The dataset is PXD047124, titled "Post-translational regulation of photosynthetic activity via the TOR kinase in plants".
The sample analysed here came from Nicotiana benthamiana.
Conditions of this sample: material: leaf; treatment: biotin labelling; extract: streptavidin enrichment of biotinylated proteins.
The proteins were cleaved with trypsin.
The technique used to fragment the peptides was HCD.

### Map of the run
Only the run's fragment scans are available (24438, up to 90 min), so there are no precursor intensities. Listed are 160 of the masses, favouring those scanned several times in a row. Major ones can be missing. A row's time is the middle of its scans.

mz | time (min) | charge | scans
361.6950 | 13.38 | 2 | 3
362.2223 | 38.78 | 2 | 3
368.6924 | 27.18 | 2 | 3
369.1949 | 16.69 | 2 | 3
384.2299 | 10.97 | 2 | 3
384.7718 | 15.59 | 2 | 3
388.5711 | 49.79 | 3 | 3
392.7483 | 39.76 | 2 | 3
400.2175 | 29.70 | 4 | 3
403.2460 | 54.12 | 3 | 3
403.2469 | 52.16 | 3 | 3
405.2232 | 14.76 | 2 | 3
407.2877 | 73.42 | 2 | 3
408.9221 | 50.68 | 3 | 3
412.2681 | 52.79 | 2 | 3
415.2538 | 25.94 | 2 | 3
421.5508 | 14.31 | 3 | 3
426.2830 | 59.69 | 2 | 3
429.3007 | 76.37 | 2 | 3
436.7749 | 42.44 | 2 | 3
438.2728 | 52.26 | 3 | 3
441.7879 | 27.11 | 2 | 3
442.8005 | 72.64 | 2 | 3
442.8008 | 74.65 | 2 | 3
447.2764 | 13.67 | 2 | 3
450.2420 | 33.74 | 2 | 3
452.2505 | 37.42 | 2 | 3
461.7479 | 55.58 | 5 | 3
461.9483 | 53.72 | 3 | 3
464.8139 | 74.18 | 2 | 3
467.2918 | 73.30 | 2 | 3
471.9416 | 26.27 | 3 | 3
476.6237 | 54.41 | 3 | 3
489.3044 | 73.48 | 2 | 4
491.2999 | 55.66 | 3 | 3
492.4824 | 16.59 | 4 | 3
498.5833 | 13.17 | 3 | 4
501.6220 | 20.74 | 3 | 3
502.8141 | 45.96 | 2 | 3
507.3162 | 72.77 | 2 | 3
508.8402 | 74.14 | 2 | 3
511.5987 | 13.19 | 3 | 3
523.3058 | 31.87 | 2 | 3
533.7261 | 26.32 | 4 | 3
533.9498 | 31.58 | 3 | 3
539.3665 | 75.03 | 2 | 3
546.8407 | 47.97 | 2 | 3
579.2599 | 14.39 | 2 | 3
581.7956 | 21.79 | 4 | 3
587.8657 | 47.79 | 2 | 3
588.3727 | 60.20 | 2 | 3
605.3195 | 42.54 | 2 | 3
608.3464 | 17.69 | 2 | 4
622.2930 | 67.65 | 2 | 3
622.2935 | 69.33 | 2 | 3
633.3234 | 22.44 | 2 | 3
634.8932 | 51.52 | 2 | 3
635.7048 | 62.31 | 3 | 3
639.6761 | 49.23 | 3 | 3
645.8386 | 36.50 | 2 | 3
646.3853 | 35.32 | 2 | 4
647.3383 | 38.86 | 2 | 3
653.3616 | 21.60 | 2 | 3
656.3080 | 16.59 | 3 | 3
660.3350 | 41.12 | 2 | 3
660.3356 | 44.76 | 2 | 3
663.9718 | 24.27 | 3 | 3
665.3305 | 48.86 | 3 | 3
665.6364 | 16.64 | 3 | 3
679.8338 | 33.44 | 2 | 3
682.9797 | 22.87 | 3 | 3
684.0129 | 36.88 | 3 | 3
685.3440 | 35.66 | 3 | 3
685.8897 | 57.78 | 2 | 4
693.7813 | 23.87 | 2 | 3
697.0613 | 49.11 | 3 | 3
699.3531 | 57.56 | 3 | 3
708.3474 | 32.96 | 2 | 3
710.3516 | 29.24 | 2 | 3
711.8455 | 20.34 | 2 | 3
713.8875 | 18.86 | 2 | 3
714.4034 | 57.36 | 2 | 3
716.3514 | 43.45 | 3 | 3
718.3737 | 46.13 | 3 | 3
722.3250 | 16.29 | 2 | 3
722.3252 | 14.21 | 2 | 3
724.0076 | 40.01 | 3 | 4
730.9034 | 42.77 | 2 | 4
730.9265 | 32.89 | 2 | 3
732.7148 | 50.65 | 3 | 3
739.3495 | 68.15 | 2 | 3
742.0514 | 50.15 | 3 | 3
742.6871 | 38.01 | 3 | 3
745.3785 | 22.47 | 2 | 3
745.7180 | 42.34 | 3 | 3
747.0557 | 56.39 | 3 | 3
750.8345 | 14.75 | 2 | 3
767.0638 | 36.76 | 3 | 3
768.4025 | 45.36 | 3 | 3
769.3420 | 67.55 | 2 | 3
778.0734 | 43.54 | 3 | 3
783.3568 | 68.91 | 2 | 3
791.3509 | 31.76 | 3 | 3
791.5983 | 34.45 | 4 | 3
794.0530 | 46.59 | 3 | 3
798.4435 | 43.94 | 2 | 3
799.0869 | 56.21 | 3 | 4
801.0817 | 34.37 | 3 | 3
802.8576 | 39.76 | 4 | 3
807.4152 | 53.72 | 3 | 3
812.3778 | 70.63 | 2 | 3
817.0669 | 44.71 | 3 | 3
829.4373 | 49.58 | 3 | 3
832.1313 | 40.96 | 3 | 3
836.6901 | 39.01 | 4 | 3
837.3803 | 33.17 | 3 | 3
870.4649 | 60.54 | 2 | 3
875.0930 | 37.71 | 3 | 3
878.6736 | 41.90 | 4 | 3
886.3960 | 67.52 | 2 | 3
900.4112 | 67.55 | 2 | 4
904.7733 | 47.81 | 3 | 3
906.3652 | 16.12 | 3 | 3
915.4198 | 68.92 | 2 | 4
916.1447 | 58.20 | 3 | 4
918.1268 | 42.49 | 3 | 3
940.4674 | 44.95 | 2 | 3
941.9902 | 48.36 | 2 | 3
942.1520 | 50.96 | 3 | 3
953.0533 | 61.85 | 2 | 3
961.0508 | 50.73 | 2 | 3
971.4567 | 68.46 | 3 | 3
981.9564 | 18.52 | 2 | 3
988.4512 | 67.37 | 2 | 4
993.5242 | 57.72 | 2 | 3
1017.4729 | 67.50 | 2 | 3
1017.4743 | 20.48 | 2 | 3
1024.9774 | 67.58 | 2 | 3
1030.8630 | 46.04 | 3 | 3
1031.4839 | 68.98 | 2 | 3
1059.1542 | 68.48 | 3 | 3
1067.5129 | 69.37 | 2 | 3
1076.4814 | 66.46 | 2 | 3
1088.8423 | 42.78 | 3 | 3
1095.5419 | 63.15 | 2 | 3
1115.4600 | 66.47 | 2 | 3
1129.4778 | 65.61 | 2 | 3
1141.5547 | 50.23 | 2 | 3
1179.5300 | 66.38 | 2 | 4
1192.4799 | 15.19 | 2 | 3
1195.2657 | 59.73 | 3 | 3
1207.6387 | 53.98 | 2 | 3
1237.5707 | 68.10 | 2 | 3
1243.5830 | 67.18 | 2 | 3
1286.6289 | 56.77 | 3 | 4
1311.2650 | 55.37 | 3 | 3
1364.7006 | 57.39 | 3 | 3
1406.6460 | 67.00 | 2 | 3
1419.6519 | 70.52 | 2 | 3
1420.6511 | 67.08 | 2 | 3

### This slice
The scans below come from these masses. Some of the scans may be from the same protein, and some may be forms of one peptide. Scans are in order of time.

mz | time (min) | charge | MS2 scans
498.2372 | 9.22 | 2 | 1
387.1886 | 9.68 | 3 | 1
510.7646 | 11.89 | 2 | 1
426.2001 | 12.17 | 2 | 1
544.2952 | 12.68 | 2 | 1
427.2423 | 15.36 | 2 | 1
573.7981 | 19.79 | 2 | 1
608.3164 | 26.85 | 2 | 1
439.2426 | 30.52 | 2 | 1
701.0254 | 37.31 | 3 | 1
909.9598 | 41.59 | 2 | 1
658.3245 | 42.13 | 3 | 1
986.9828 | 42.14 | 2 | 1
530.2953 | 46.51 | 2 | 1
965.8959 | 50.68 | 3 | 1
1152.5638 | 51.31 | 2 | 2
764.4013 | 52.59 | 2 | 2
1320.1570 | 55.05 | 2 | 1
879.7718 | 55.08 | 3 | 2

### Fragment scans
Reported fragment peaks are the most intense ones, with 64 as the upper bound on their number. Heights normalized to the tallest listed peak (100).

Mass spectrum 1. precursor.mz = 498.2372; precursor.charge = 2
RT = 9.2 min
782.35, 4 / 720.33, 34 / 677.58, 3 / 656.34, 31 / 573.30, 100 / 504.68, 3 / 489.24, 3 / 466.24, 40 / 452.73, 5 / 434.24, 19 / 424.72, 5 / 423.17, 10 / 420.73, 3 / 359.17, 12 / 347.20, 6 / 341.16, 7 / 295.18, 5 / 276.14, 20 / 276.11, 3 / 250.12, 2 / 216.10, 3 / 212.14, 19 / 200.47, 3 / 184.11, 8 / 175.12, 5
Leading candidate: M(ox)KM(ox)PETAR (confidence 0.99)
Protein: Inorganic phosphate transporter 1-4-like (LOC104216802, A0A1U7VJX8, Nicotiana sylvestris)
Peak assignments: y1 at 175.12, b2-CH4SO at 212.14, b2 at 276.14, y3 at 347.20, b3-CH4SO at 359.17, b3 at 423.17, y7 2+ at 424.72, p-CH4SO 2+ at 466.24, p-H2O 2+ at 489.24, y5 at 573.30, y6-CH4SO at 656.34, y6 at 720.33

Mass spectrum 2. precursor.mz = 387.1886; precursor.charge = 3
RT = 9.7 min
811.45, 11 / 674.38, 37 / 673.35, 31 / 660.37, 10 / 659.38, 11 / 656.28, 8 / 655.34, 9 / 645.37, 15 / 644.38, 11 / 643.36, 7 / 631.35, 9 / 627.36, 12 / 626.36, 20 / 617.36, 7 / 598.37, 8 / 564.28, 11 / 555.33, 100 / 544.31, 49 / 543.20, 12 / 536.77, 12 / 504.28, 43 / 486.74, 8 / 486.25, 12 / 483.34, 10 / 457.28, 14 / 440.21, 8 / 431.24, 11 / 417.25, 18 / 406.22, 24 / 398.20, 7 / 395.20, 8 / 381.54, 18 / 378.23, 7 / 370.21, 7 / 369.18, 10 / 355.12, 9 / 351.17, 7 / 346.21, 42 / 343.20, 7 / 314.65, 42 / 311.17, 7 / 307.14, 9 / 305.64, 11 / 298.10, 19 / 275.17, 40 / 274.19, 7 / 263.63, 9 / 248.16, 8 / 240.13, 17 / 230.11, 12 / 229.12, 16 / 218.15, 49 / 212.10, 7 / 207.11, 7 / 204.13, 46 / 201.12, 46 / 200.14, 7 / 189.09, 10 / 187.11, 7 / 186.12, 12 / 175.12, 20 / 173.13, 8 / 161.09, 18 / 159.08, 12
Leading candidate: STC(cam)HGISAAAGK (confidence 0.99)
Protein: Inorganic phosphate transporter 1-4-like (LOC104216802, A0A1U7VJX8, Nicotiana sylvestris)
Peak assignments: a2 at 161.09, y2-H2O at 186.12, y2-NH3 at 187.11, b2 at 189.09, y2 at 204.13, internal-SAA-H2O at 212.10, internal-SAA at 230.11, y3 at 275.17, internal-ISAA at 343.20, y4 at 346.21, internal-C(cam)HG at 355.12, y9 2+ at 406.22, y5 at 417.25, y10 2+ at 486.25, y6 at 504.28, y11 2+ at 536.77, b5 at 543.20, y7 at 617.36, b6 at 656.28, y8 at 674.38, y9 at 811.45

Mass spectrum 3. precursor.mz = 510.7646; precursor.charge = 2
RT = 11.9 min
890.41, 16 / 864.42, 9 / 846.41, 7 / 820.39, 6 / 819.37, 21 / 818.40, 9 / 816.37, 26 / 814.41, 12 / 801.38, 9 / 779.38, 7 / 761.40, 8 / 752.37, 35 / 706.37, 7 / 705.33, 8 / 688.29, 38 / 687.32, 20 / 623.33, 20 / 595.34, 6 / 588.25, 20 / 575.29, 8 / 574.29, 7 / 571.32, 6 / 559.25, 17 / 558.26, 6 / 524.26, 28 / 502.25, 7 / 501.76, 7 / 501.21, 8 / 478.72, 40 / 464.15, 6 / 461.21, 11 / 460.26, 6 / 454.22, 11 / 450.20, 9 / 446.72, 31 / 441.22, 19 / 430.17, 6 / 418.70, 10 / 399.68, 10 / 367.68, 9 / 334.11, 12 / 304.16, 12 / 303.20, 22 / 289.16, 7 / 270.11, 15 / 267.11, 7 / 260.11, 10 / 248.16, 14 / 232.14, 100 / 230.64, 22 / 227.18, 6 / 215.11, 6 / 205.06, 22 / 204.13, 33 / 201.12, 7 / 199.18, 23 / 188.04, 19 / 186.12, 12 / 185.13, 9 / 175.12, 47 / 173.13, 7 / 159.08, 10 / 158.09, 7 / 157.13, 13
Leading candidate: LANFDRER (confidence 0.99)
Protein: Catalase (cat1, L0SS91, Nicotiana tabacum)
Peak assignments: a2 at 157.13, y1-NH3 at 158.09, y1 at 175.12, b2 at 185.13, y2 at 304.16, y6 2+ at 418.70, y7 2+ at 454.22, y3 at 460.26, p-H2O 2+ at 501.76, p-NH3 2+ at 502.25, y4-NH3 at 558.26, y4 at 575.29, y5-NH3 at 705.33, y6-H2O at 818.40, y6-NH3 at 819.37, b7 at 846.41, y7-NH3 at 890.41

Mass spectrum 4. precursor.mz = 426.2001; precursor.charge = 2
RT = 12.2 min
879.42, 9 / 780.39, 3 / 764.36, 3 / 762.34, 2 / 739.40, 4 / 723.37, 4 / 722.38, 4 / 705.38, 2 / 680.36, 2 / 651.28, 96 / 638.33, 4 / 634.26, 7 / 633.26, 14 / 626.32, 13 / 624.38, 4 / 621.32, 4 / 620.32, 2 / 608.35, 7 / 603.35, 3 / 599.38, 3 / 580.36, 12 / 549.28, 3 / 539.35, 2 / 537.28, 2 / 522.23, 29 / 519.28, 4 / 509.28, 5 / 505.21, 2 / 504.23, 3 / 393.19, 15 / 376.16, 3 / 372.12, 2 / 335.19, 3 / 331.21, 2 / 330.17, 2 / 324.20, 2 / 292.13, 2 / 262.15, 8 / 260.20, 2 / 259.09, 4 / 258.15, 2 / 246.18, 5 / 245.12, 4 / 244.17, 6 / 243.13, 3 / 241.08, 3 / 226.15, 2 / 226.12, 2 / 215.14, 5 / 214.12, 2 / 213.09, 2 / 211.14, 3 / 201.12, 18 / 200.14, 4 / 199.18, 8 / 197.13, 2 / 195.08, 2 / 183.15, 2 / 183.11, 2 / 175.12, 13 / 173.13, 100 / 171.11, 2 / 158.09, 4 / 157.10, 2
Leading candidate: SLEEMSR (confidence 0.99)
Protein: Inorganic phosphate transporter 1-4-like (LOC104216802, A0A1U7VJX8, Nicotiana sylvestris)
Peak assignments: y1-NH3 at 158.09, a2 at 173.13, y1 at 175.12, b2-H2O at 183.11, b2 at 201.12, internal-LE-CO at 215.14, internal-EE-H2O at 241.08, internal-LE at 243.13, y2-NH3 at 245.12, internal-EE at 259.09, y2 at 262.15, b3 at 330.17, y3-NH3 at 376.16, y3 at 393.19, y4-H2O at 504.23, y4 at 522.23, y5-H2O at 633.26, y5 at 651.28, y6 at 764.36

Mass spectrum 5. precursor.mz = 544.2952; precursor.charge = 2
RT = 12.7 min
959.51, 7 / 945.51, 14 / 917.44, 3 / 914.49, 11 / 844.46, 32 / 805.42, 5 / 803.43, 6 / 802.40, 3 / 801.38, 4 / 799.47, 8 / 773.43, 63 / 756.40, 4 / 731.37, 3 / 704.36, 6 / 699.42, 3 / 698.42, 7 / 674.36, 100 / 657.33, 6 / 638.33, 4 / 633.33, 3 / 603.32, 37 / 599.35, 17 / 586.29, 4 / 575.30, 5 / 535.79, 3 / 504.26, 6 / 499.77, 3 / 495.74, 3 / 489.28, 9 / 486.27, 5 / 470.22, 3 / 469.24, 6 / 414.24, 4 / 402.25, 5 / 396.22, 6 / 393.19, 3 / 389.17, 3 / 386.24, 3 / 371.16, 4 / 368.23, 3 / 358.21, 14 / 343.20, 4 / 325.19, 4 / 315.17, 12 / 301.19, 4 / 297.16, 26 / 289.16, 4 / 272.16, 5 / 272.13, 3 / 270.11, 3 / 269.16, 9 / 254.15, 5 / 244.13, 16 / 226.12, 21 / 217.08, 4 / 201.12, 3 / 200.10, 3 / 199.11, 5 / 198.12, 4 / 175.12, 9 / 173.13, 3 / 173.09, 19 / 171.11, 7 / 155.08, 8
Leading candidate: AATAVANSLNR (confidence 0.99)
Protein: Vesicle-associated membrane protein 722 (LOC104226719, A0A1U7WS50, Nicotiana sylvestris)
Peak assignments: internal-AT-H2O at 155.08, internal-AV at 171.11, internal-AT at 173.09, internal-SL-CO at 173.13, y1 at 175.12, internal-SL at 201.12, b3-H2O at 226.12, b3 at 244.13, internal-TAV-H2O at 254.15, y2-NH3 at 272.13, internal-TAV at 272.16, y2 at 289.16, b4-H2O at 297.16, b4 at 315.17, internal-ATAV at 343.20, a5 at 386.24, b5-H2O at 396.22, y3 at 402.25, b5 at 414.24, y4 at 489.28, y10-H2O 2+ at 499.77, y5-NH3 at 586.29, y5 at 603.32, y6-NH3 at 657.33, y6 at 674.36, y7-NH3 at 756.40, y7 at 773.43, y8 at 844.46, y9 at 945.51

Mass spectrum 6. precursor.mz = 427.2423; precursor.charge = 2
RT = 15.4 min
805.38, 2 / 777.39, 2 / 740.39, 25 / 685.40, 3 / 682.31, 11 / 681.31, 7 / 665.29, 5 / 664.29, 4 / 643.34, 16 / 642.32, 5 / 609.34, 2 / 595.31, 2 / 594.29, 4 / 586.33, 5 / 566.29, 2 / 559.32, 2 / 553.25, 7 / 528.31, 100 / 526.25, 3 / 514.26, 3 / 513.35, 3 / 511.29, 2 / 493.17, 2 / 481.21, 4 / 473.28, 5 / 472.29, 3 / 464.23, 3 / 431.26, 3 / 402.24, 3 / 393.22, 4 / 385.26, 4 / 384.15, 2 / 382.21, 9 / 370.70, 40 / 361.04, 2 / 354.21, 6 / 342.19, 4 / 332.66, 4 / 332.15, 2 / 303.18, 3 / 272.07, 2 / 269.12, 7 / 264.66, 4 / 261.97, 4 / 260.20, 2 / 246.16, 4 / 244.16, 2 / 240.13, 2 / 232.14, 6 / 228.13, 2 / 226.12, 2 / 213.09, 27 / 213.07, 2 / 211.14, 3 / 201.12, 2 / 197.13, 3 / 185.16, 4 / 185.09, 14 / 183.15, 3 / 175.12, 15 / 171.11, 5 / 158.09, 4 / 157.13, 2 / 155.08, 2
Leading candidate: IPDPGNIK (confidence 0.99)
Protein: Desiccation protectant protein Lea14 homolog (LOC104235604, A0A1U7XL86, Nicotiana sylvestris)
Peak assignments: internal-PG at 155.08, a2 at 183.15, internal-PD-CO at 185.09, b2 at 211.14, internal-PD at 213.09, internal-NI at 228.13, y2 at 260.20, y5 2+ at 264.66, internal-PGN at 269.12, y7 2+ at 370.70, internal-PGNI at 382.21, internal-DPGN at 384.15, y4 at 431.26, internal-PDPGN at 481.21, y5-NH3 at 511.29, y5 at 528.31, a6 at 566.29, b6 at 594.29, y6 at 643.34, y7 at 740.39

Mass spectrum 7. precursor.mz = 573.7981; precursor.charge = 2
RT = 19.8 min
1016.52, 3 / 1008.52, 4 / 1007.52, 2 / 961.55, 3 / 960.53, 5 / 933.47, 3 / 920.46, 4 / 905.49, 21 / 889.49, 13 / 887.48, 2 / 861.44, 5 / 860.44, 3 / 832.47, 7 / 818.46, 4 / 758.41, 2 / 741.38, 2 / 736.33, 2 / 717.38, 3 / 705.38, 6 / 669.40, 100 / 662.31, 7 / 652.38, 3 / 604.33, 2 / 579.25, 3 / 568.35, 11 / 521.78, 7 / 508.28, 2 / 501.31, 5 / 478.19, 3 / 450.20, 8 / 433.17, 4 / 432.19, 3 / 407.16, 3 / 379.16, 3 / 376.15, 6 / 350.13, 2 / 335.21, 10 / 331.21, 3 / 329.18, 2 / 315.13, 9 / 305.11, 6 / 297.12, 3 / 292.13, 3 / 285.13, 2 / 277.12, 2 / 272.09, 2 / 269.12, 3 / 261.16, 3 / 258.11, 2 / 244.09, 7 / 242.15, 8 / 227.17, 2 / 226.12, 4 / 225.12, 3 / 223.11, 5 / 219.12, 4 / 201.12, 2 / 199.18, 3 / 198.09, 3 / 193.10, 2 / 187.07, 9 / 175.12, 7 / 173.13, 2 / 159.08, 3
Leading candidate: ADAGYPAGIGVR (confidence 0.99)
Protein: Inorganic phosphate transporter 1-4-like (LOC104216802, A0A1U7VJX8, Nicotiana sylvestris)
Peak assignments: a2 at 159.08, y1 at 175.12, b2 at 187.07, internal-PAG at 226.12, internal-AGI at 242.15, internal-DAG at 244.09, b3 at 258.11, internal-AGY at 292.13, b4-H2O at 297.12, b4 at 315.13, y3 at 331.21, y7 2+ at 335.21, internal-DAGY at 407.16, a5 at 450.20, b5 at 478.19, y5 at 501.31, y7-NH3 at 652.38, y7 at 669.40, y8 at 832.47, y9 at 889.49, y10 at 960.53

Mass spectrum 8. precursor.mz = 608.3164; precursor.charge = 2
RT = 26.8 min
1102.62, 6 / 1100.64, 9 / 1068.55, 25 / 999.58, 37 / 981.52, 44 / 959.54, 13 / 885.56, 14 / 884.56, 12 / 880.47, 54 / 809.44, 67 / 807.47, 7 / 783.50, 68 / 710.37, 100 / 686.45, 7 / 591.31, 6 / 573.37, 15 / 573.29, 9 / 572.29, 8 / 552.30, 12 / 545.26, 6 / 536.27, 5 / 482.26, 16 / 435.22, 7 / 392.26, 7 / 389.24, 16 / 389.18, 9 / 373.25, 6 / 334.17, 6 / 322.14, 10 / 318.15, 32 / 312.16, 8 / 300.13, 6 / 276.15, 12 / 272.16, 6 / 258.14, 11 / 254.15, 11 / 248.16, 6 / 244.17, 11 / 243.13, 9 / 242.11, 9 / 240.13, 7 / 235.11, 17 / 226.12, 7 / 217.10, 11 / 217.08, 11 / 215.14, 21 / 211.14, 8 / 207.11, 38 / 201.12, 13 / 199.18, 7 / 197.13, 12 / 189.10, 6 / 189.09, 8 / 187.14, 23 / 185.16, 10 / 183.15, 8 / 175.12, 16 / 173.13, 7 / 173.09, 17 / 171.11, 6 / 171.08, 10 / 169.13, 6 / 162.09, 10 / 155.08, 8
Leading candidate: FSTAVTGYLEK (confidence 0.99)
Protein: Uncharacterized protein At5g01610-like (LOC104224889, A0A1U7WKY2, Nicotiana sylvestris)
Peak assignments: internal-TA-H2O at 155.08, internal-ST-H2O at 171.08, internal-AV at 171.11, internal-TA at 173.09, internal-VT-CO at 173.13, internal-ST at 189.09, internal-VT at 201.12, a2 at 207.11, internal-LE-CO at 215.14, b2-H2O at 217.10, b2 at 235.11, internal-LE at 243.13, internal-TAV-H2O at 254.15, y2-H2O at 258.14, internal-TAV at 272.16, y2 at 276.15, b3-H2O at 318.15, internal-TGY at 322.14, internal-GYL at 334.17, b4-H2O at 389.18, y3 at 389.24, internal-TGYL at 435.22, y9-H2O 2+ at 482.26, y4 at 552.30, y5-H2O at 591.31, y6 at 710.37, y7 at 809.44, y8 at 880.47, y9 at 981.52, y10 at 1068.55

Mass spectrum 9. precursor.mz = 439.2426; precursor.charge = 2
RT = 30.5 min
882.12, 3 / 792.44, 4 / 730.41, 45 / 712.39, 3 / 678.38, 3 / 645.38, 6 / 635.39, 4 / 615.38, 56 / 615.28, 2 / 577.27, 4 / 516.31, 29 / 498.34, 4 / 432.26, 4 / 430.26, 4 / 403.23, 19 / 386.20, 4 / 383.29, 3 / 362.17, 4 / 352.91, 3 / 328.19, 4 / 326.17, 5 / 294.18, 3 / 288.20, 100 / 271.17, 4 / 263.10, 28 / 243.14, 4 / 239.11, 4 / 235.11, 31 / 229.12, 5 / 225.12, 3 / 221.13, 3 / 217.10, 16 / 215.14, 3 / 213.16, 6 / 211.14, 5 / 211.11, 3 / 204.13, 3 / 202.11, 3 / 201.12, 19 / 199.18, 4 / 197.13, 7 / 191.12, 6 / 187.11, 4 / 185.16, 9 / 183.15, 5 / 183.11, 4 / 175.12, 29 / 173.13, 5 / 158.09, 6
Leading candidate: FDVIDLR (confidence 0.99)
Protein: AMSH-like ubiquitin thioesterase 3 (LOC104212656, A0A1U7VDB2, Nicotiana sylvestris)
Peak assignments: y1-NH3 at 158.09, y1 at 175.12, internal-VI-CO at 185.16, internal-ID-CO at 201.12, internal-VI at 213.16, internal-ID at 229.12, a2 at 235.11, b2 at 263.10, y2-NH3 at 271.17, y2 at 288.20, internal-DVI at 328.19, b3 at 362.17, y3-NH3 at 386.20, y3 at 403.23, y4 at 516.31, y5 at 615.38, y6-H2O at 712.39, y6 at 730.41

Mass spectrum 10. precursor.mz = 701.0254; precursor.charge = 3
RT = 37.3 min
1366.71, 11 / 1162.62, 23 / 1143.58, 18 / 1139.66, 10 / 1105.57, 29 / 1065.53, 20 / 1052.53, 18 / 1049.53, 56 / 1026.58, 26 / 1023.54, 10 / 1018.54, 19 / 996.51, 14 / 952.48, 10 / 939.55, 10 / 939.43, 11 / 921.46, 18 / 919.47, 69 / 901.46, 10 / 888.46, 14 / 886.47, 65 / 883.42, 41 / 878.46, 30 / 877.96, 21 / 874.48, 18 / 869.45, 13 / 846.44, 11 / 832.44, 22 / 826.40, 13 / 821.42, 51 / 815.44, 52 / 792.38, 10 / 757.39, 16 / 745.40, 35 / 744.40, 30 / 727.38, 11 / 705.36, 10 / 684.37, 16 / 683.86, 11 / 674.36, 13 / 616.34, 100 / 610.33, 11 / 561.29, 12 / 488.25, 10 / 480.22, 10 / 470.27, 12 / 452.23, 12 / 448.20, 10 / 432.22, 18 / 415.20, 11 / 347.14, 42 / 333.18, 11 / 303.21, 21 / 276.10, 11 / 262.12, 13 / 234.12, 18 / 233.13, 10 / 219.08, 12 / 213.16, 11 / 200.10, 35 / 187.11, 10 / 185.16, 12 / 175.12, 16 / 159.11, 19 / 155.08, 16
Leading candidate: AGAM(ox)IGAFGFLYAAQPTDRK (confidence 0.99)
Protein: Inorganic phosphate transporter 1-4-like (LOC104216802, A0A1U7VJX8, Nicotiana sylvestris)
Peak assignments: b3 at 200.10, internal-AM(ox) at 219.08, internal-GAM(ox) at 276.10, y2 at 303.21, b4 at 347.14, y5 at 616.34, y12 2+ at 683.86, y6-NH3 at 727.38, y6 at 744.40, y13 2+ at 757.39, b9 at 792.38, y7 at 815.44, y15 2+ at 821.42, y8-NH3 at 869.45, y16 2+ at 877.96, y16 2+ isotope at 878.46, y8 at 886.47, b10 at 939.43, y9 at 1049.53, b11 at 1052.53, y10 at 1162.62, y12 at 1366.71

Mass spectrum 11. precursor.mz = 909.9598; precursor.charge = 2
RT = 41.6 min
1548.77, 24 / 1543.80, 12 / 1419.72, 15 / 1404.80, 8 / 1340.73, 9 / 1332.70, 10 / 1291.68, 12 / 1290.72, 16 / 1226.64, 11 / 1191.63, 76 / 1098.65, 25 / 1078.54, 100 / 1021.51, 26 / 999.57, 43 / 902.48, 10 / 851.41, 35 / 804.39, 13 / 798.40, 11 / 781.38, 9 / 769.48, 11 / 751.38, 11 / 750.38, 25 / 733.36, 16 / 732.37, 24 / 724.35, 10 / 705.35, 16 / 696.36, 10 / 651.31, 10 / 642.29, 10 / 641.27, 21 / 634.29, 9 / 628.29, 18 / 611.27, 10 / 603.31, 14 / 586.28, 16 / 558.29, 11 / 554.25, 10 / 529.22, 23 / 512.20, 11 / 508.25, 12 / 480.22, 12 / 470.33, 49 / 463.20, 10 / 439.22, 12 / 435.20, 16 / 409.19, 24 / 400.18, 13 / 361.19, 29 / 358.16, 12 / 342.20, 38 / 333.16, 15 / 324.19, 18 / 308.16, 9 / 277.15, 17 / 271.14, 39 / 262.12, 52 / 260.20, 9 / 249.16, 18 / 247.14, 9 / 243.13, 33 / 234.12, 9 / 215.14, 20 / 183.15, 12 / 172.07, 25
Leading candidate: NGVEEVLGLGPLSDYEK (confidence 0.99)
Protein: Malate dehydrogenase (LOC104249082, A0A1U7YI28, Nicotiana sylvestris)
Peak assignments: b2 at 172.07, b3 at 271.14, internal-EVL-H2O at 324.19, internal-EVL at 342.20, internal-VEE at 358.16, b4 at 400.18, y3 at 439.22, b5-NH3 at 512.20, b5 at 529.22, y4 at 554.25, b6-NH3 at 611.27, b6 at 628.29, y5 at 641.27, b7-NH3 at 724.35, b8-NH3 at 781.38, b8 at 798.40, y7 at 851.41, y9 at 1021.51, y10 at 1078.54, y11 at 1191.63, y13 at 1419.72, y14 at 1548.77

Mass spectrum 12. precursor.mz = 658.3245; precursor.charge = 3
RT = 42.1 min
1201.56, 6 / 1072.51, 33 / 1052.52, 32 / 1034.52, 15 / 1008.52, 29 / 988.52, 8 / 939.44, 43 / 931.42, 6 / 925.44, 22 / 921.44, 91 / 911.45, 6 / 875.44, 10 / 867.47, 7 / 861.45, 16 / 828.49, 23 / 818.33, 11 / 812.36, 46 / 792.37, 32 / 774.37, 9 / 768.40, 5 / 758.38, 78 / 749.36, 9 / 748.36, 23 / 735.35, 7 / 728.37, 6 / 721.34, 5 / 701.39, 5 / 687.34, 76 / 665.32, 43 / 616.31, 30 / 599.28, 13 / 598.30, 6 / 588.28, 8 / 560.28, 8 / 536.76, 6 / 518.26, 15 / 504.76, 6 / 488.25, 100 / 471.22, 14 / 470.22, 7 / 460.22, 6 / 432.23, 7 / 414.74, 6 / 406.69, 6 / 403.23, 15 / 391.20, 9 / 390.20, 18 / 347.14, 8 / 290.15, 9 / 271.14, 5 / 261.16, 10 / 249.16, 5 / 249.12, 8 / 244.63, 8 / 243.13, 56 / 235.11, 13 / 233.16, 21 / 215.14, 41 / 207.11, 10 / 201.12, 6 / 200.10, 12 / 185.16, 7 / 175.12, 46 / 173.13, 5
Against scan 10, the neutral mass is about 128.10 Da lighter. The peaks in common include scan 10's b3, b4, b9, b10 and b11. Shifted by that mass: scan 10's y5 to 488.25 (y4 here), y6 to 616.31 (y5 here), y7 to 687.34 (y6 here), y8 to 758.38 (y7 here), y9 to 921.44 (y8 here).
Leading candidate: AGAM(ox)IGAFGFLYAAQPTDR (confidence 0.99)
Protein: Inorganic phosphate transporter 1-4-like (LOC104216802, A0A1U7VJX8, Nicotiana sylvestris)
Peak assignments: y1 at 175.12, b3 at 200.10, internal-YA-CO at 207.11, internal-FL-CO at 233.16, internal-YA at 235.11, y4 2+ at 244.63, internal-FL at 261.16, internal-AAQ at 271.14, y2 at 290.15, b4 at 347.14, a5 at 432.23, b5 at 460.22, y4-NH3 at 471.22, y4 at 488.25, b7 at 588.28, y5-H2O at 598.30, y5-NH3 at 599.28, y5 at 616.31, y6 at 687.34, b9-CH4SO at 728.37, b8 at 735.35, y14-H2O 2+ at 748.36, y7 at 758.38, b9 at 792.37, b10-CH4SO at 875.44, a10 at 911.45, y8 at 921.44, b10 at 939.44, b11-CH4SO at 988.52, y9 at 1034.52, b11 at 1052.52

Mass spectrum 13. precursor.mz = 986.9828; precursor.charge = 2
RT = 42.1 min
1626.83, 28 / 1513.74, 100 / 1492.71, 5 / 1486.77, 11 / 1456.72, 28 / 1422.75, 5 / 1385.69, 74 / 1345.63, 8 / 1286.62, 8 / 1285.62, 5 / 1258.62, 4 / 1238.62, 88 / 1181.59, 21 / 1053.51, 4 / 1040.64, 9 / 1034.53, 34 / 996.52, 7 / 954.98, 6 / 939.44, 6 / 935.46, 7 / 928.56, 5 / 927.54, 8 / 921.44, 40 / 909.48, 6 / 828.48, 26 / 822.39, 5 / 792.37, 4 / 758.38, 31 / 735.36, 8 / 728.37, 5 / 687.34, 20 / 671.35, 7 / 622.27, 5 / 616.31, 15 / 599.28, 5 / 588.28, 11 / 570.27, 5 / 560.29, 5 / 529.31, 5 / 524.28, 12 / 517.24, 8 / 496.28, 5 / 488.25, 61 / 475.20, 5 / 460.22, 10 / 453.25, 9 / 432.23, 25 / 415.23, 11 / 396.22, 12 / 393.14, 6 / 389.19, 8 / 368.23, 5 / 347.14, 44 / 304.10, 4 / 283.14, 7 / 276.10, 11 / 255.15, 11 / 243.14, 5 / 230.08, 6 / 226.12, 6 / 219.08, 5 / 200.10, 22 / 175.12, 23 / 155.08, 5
The same neutral mass as scan 12, in a different charge state and at about the same time. Recurring here: scan 12's b10, y1, y4, y5, y6, y7, y8 and y9.
Leading candidate: AGAM(ox)IGAFGFLYAAQPTDR (confidence 0.99)
Protein: Inorganic phosphate transporter 1-4-like (LOC104216802, A0A1U7VJX8, Nicotiana sylvestris)
Peak assignments: y1 at 175.12, b3 at 200.10, internal-AM(ox) at 219.08, internal-QP at 226.12, internal-GAM(ox) at 276.10, b4-CH4SO at 283.14, b4 at 347.14, internal-GAM(ox)I at 389.19, b5-CH4SO at 396.22, a5 at 432.23, b6-CH4SO at 453.25, b5 at 460.22, y4 at 488.25, b6 at 517.24, b7-CH4SO at 524.28, a7 at 560.29, b7-H2O at 570.27, b7 at 588.28, y5-NH3 at 599.28, y5 at 616.31, b8-CH4SO at 671.35, y6 at 687.34, b9-CH4SO at 728.37, b8 at 735.36, y7 at 758.38, b9 at 792.37, y8 at 921.44, b10 at 939.44, p-CH4SO 2+ at 954.98, y9 at 1034.53, y10 at 1181.59, y11 at 1238.62, a13 at 1258.62, b13 at 1286.62, y12 at 1385.69, y13 at 1456.72, y14 at 1513.74, y15 at 1626.83

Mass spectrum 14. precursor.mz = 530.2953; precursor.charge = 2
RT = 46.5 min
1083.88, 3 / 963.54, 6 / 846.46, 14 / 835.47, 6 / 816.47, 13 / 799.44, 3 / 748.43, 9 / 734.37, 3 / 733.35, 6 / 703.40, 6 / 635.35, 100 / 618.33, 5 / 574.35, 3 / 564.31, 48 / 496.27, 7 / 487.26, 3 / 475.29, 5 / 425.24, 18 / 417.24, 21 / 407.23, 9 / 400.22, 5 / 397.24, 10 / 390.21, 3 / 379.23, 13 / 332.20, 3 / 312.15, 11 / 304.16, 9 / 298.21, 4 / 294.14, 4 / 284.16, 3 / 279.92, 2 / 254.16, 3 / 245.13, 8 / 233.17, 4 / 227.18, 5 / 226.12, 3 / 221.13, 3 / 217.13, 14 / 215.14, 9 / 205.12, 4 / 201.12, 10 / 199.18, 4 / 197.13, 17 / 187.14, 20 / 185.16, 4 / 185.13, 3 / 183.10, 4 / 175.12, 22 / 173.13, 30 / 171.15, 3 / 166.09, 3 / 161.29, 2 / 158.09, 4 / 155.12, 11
Leading candidate: (pyro)-QISIAFLER (confidence 0.99)
Protein: a variant or close relative of Vesicle-associated membrane protein 722 (LOC104226719, A0A1U7WS50, Nicotiana sylvestris)
Peak assignments: y1-NH3 at 158.09, internal-IS-CO at 173.13, y1 at 175.12, internal-IA at 185.13, a2 at 197.13, internal-IS at 201.12, a3 at 284.16, b3-H2O at 294.14, y2 at 304.16, b3 at 312.15, internal-IAF at 332.20, a4 at 397.24, y3-NH3 at 400.22, b4-H2O at 407.23, y3 at 417.24, b4 at 425.24, b5 at 496.27, y4 at 564.31, y5-NH3 at 618.33, y5 at 635.35, y6 at 748.43, y7 at 835.47

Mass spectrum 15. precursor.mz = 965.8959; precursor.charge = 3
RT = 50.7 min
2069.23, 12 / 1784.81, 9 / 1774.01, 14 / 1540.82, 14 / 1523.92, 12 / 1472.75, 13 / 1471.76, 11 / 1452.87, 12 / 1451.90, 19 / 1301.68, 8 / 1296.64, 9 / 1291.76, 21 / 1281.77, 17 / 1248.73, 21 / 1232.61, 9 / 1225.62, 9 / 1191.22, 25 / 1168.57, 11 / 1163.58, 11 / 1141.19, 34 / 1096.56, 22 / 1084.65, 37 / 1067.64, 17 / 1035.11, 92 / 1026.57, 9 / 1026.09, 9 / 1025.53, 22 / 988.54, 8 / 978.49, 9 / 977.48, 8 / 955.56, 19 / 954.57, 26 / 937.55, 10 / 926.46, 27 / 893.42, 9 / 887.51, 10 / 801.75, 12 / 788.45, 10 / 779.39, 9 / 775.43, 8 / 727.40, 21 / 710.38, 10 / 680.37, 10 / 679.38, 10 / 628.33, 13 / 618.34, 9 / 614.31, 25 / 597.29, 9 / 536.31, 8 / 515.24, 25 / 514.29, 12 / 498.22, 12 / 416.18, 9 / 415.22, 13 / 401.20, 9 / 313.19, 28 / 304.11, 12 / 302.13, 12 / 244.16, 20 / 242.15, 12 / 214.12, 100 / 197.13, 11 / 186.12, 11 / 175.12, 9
Leading candidate: VNVSDVIVPVVGGHAGITILPLLSQATPK at M+1 (confidence 0.90)
Protein: Malate dehydrogenase (LOC104249082, A0A1U7YI28, Nicotiana sylvestris)
Peak assignments: a2 at 186.12, internal-VP at 197.13, b2 at 214.12, internal-AGI at 242.15, y2 at 244.16, internal-VSD at 302.13, b3 at 313.19, internal-VSDV at 401.20, internal-SDVI at 415.22, internal-NVSD at 416.18, b5-NH3 at 498.22, b5 at 515.24, b6-NH3 at 597.29, b6 at 614.31, b7-NH3 at 710.38, b7 at 727.40, y18 2+ at 887.51, y9-NH3 at 937.55, y9 at 954.57, y21-H2O 2+ at 1026.09, y21 2+ at 1035.11, y10 at 1067.64, y22 2+ at 1084.65, y23 2+ at 1141.19, y12 at 1281.77, y26 2+ at 1291.76, y14 at 1451.90, y18 at 1774.01, y21 at 2069.23

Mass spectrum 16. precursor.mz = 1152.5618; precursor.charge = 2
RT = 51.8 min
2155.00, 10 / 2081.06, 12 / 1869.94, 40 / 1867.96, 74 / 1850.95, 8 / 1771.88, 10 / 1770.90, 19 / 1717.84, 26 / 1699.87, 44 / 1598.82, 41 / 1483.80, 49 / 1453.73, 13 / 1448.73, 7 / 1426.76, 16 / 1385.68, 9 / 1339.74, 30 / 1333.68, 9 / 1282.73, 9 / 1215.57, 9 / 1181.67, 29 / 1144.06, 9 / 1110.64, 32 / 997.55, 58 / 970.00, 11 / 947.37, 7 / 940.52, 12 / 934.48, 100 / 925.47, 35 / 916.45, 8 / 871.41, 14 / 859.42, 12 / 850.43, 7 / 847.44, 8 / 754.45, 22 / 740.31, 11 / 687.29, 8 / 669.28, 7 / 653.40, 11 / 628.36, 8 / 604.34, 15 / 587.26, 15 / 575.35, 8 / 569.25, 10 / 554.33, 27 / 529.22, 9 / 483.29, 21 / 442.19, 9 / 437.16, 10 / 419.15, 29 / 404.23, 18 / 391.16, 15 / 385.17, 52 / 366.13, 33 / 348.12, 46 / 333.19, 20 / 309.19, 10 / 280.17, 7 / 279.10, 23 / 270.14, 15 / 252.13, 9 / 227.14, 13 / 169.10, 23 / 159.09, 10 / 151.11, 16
Leading candidate: no peptide assigned

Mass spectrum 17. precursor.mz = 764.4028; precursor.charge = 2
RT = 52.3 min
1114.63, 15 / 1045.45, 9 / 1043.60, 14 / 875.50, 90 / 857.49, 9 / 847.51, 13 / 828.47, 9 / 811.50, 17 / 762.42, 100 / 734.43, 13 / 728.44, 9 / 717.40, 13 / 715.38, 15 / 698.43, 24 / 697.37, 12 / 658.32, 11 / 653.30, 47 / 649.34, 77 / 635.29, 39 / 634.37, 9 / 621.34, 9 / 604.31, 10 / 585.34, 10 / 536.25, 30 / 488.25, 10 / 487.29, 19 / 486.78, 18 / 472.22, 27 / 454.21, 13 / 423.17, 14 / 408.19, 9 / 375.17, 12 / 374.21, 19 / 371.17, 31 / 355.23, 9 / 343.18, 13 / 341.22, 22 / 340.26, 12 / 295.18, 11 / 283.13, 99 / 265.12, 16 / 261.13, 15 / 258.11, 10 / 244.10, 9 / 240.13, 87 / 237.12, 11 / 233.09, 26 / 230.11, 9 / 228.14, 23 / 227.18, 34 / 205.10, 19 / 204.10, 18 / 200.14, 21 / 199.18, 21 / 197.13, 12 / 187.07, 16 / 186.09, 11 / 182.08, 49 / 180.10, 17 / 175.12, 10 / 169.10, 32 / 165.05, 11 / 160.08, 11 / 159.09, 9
Leading candidate: IILM(ox)FGAIPAAMTY (confidence 0.99)
Protein: Inorganic phosphate transporter 1-4-like (LOC104216802, A0A1U7VJX8, Nicotiana sylvestris)
Peak assignments: y1 at 182.08, a2 at 199.18, b2 at 227.18, internal-PAA at 240.13, y2-H2O at 265.12, y2 at 283.13, b3 at 340.26, internal-PAAM at 371.17, internal-ILM(ox) at 374.21, internal-AAMT at 375.17, internal-LM(ox)F at 408.19, internal-M(ox)FGA at 423.17, internal-PAAMT at 472.22, b4 at 487.29, b5 at 634.37, y6-H2O at 635.29, y6 at 653.30, a7 at 734.43, b7 at 762.42, a8 at 847.51, b8 at 875.50, b10 at 1043.60, b11 at 1114.63

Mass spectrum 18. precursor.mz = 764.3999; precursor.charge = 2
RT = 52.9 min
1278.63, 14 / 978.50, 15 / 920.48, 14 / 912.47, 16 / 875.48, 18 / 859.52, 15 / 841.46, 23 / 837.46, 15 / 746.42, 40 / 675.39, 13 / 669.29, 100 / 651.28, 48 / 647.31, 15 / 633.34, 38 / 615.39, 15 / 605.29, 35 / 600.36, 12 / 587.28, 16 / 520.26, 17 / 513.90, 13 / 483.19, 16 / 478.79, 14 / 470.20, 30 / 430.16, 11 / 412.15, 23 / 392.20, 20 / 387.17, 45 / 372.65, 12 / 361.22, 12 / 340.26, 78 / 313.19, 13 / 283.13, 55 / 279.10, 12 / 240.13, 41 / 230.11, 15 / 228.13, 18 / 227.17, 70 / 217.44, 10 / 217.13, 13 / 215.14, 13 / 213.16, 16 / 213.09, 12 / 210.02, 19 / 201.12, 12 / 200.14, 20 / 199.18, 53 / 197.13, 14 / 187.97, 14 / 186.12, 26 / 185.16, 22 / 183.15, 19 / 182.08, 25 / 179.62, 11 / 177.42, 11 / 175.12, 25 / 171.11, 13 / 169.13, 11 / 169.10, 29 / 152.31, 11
The same precursor as scan 17. A modification may sit on another residue here, which would move the fragments between the two sites. Shared peaks include scan 17's b2, b3, y1 and y2.
Leading candidate: IILMFGAIPAAM(ox)TY (confidence 0.99)
Protein: Inorganic phosphate transporter 1-4-like (LOC104216802, A0A1U7VJX8, Nicotiana sylvestris)
Peak assignments: internal-PA at 169.10, y1 at 182.08, a2 at 199.18, b2 at 227.17, internal-PAA at 240.13, y2 at 283.13, b3 at 340.26, internal-PAAM(ox) at 387.17, internal-LMF at 392.20, y3-H2O at 412.15, y3 at 430.16, y4-H2O at 483.19, b5-H2O at 600.36, y6-CH4SO at 605.29, y6-H2O at 651.28, y6 at 669.29, b6 at 675.39, b7 at 746.42, b8 at 859.52

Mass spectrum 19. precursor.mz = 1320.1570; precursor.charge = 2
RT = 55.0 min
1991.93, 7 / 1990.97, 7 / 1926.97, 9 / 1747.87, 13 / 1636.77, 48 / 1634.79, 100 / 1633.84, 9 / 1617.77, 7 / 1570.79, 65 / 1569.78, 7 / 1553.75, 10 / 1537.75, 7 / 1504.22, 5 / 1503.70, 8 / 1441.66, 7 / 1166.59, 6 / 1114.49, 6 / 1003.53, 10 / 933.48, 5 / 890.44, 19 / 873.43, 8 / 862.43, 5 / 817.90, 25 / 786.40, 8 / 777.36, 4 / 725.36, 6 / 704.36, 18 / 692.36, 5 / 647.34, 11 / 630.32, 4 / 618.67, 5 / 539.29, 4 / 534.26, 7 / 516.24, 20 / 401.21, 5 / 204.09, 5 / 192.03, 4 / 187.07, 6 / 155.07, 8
Leading candidate: DIFSAIGWIPPAETM(ox)NALEEVYR at M+1 (confidence 0.80) / DIFSAIGWIPPAETM(ox)N(deam)ALEEVYR (confidence 0.10)
Protein: a variant or close relative of Inorganic phosphate transporter 1-4-like (LOC104216802, A0A1U7VJX8, Nicotiana sylvestris)
Peak assignments, assuming the first: b5-H2O at 516.24, b5 at 534.26, b6 at 647.34, b7 at 704.36, y7-NH3 at 862.43, b8 at 890.44, b9 at 1003.53, y12 at 1441.66, y14-H2O at 1617.77

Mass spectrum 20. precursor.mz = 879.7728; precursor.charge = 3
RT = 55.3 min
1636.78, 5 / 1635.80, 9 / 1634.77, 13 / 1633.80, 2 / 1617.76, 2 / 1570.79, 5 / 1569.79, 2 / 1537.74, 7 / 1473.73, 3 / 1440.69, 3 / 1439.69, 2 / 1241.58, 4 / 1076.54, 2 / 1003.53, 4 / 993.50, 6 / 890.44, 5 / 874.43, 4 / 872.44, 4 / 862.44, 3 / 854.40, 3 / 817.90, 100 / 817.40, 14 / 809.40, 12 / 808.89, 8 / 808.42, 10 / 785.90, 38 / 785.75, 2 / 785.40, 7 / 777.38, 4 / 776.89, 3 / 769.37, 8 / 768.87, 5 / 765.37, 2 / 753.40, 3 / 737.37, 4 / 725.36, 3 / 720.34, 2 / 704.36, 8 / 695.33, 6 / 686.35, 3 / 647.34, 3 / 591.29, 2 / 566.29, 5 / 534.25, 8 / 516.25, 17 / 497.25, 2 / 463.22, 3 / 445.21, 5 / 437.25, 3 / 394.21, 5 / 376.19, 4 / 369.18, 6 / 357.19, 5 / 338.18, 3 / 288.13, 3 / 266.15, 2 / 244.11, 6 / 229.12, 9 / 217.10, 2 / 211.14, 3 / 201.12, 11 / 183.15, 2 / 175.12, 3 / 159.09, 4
Leading candidate: none found

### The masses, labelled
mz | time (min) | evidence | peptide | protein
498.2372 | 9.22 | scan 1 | M(ox)KM(ox)PETAR | Inorganic phosphate transporter 1-4-like (A0A1U7VJX8)
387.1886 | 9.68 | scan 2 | STC(cam)HGISAAAGK | Inorganic phosphate transporter 1-4-like (A0A1U7VJX8)
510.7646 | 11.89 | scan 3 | LANFDRER | cat1
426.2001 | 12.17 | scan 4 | SLEEMSR | Inorganic phosphate transporter 1-4-like (A0A1U7VJX8)
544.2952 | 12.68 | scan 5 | AATAVANSLNR | Vesicle-associated membrane protein 722 (A0A1U7WS50)
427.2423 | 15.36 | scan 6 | IPDPGNIK | Desiccation protectant protein Lea14 homolog (A0A1U7XL86)
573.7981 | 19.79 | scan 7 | ADAGYPAGIGVR | Inorganic phosphate transporter 1-4-like (A0A1U7VJX8)
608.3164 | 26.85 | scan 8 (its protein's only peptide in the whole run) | FSTAVTGYLEK | Uncharacterized protein At5g01610-like (A0A1U7WKY2) (rests on one peptide)
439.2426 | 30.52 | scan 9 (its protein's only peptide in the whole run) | FDVIDLR | AMSH-like ubiquitin thioesterase 3 (A0A1U7VDB2) (rests on one peptide)
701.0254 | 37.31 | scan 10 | AGAM(ox)IGAFGFLYAAQPTDRK | Inorganic phosphate transporter 1-4-like (A0A1U7VJX8)
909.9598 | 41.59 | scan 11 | NGVEEVLGLGPLSDYEK | Malate dehydrogenase (A0A1U7YI28)
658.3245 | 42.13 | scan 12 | AGAM(ox)IGAFGFLYAAQPTDR | Inorganic phosphate transporter 1-4-like (A0A1U7VJX8)
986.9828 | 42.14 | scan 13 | AGAM(ox)IGAFGFLYAAQPTDR | Inorganic phosphate transporter 1-4-like (A0A1U7VJX8)
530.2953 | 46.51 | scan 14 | (pyro)-QISIAFLER | a variant or close relative of Vesicle-associated membrane protein 722 (A0A1U7WS50)
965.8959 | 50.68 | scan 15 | VNVSDVIVPVVGGHAGITILPLLSQATPK at M+1 | Malate dehydrogenase (A0A1U7YI28)
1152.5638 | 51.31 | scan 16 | not assigned | -
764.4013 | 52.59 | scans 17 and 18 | IILM(ox)FGAIPAAMTY | Inorganic phosphate transporter 1-4-like (A0A1U7VJX8)
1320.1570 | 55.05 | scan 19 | DIFSAIGWIPPAETM(ox)NALEEVYR at M+1 (uncertain) | a variant or close relative of Inorganic phosphate transporter 1-4-like (A0A1U7VJX8)
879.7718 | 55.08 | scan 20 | not assigned | -

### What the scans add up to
- Scans 1, 2, 4, 7, 10, 12, 13, 17, 18 and 19: 8 peptides of Inorganic phosphate transporter 1-4-like (LOC104216802, A0A1U7VJX8, Nicotiana sylvestris) or of its close relatives.
- Scans 5 and 14: 2 peptides of Vesicle-associated membrane protein 722 (LOC104226719, A0A1U7WS50, Nicotiana sylvestris) or of its close relatives.
- Scans 11 and 15: 2 peptides of Malate dehydrogenase (LOC104249082, A0A1U7YI28, Nicotiana sylvestris). These scans cover residues 196-224 and 306-322 of its 346 residues.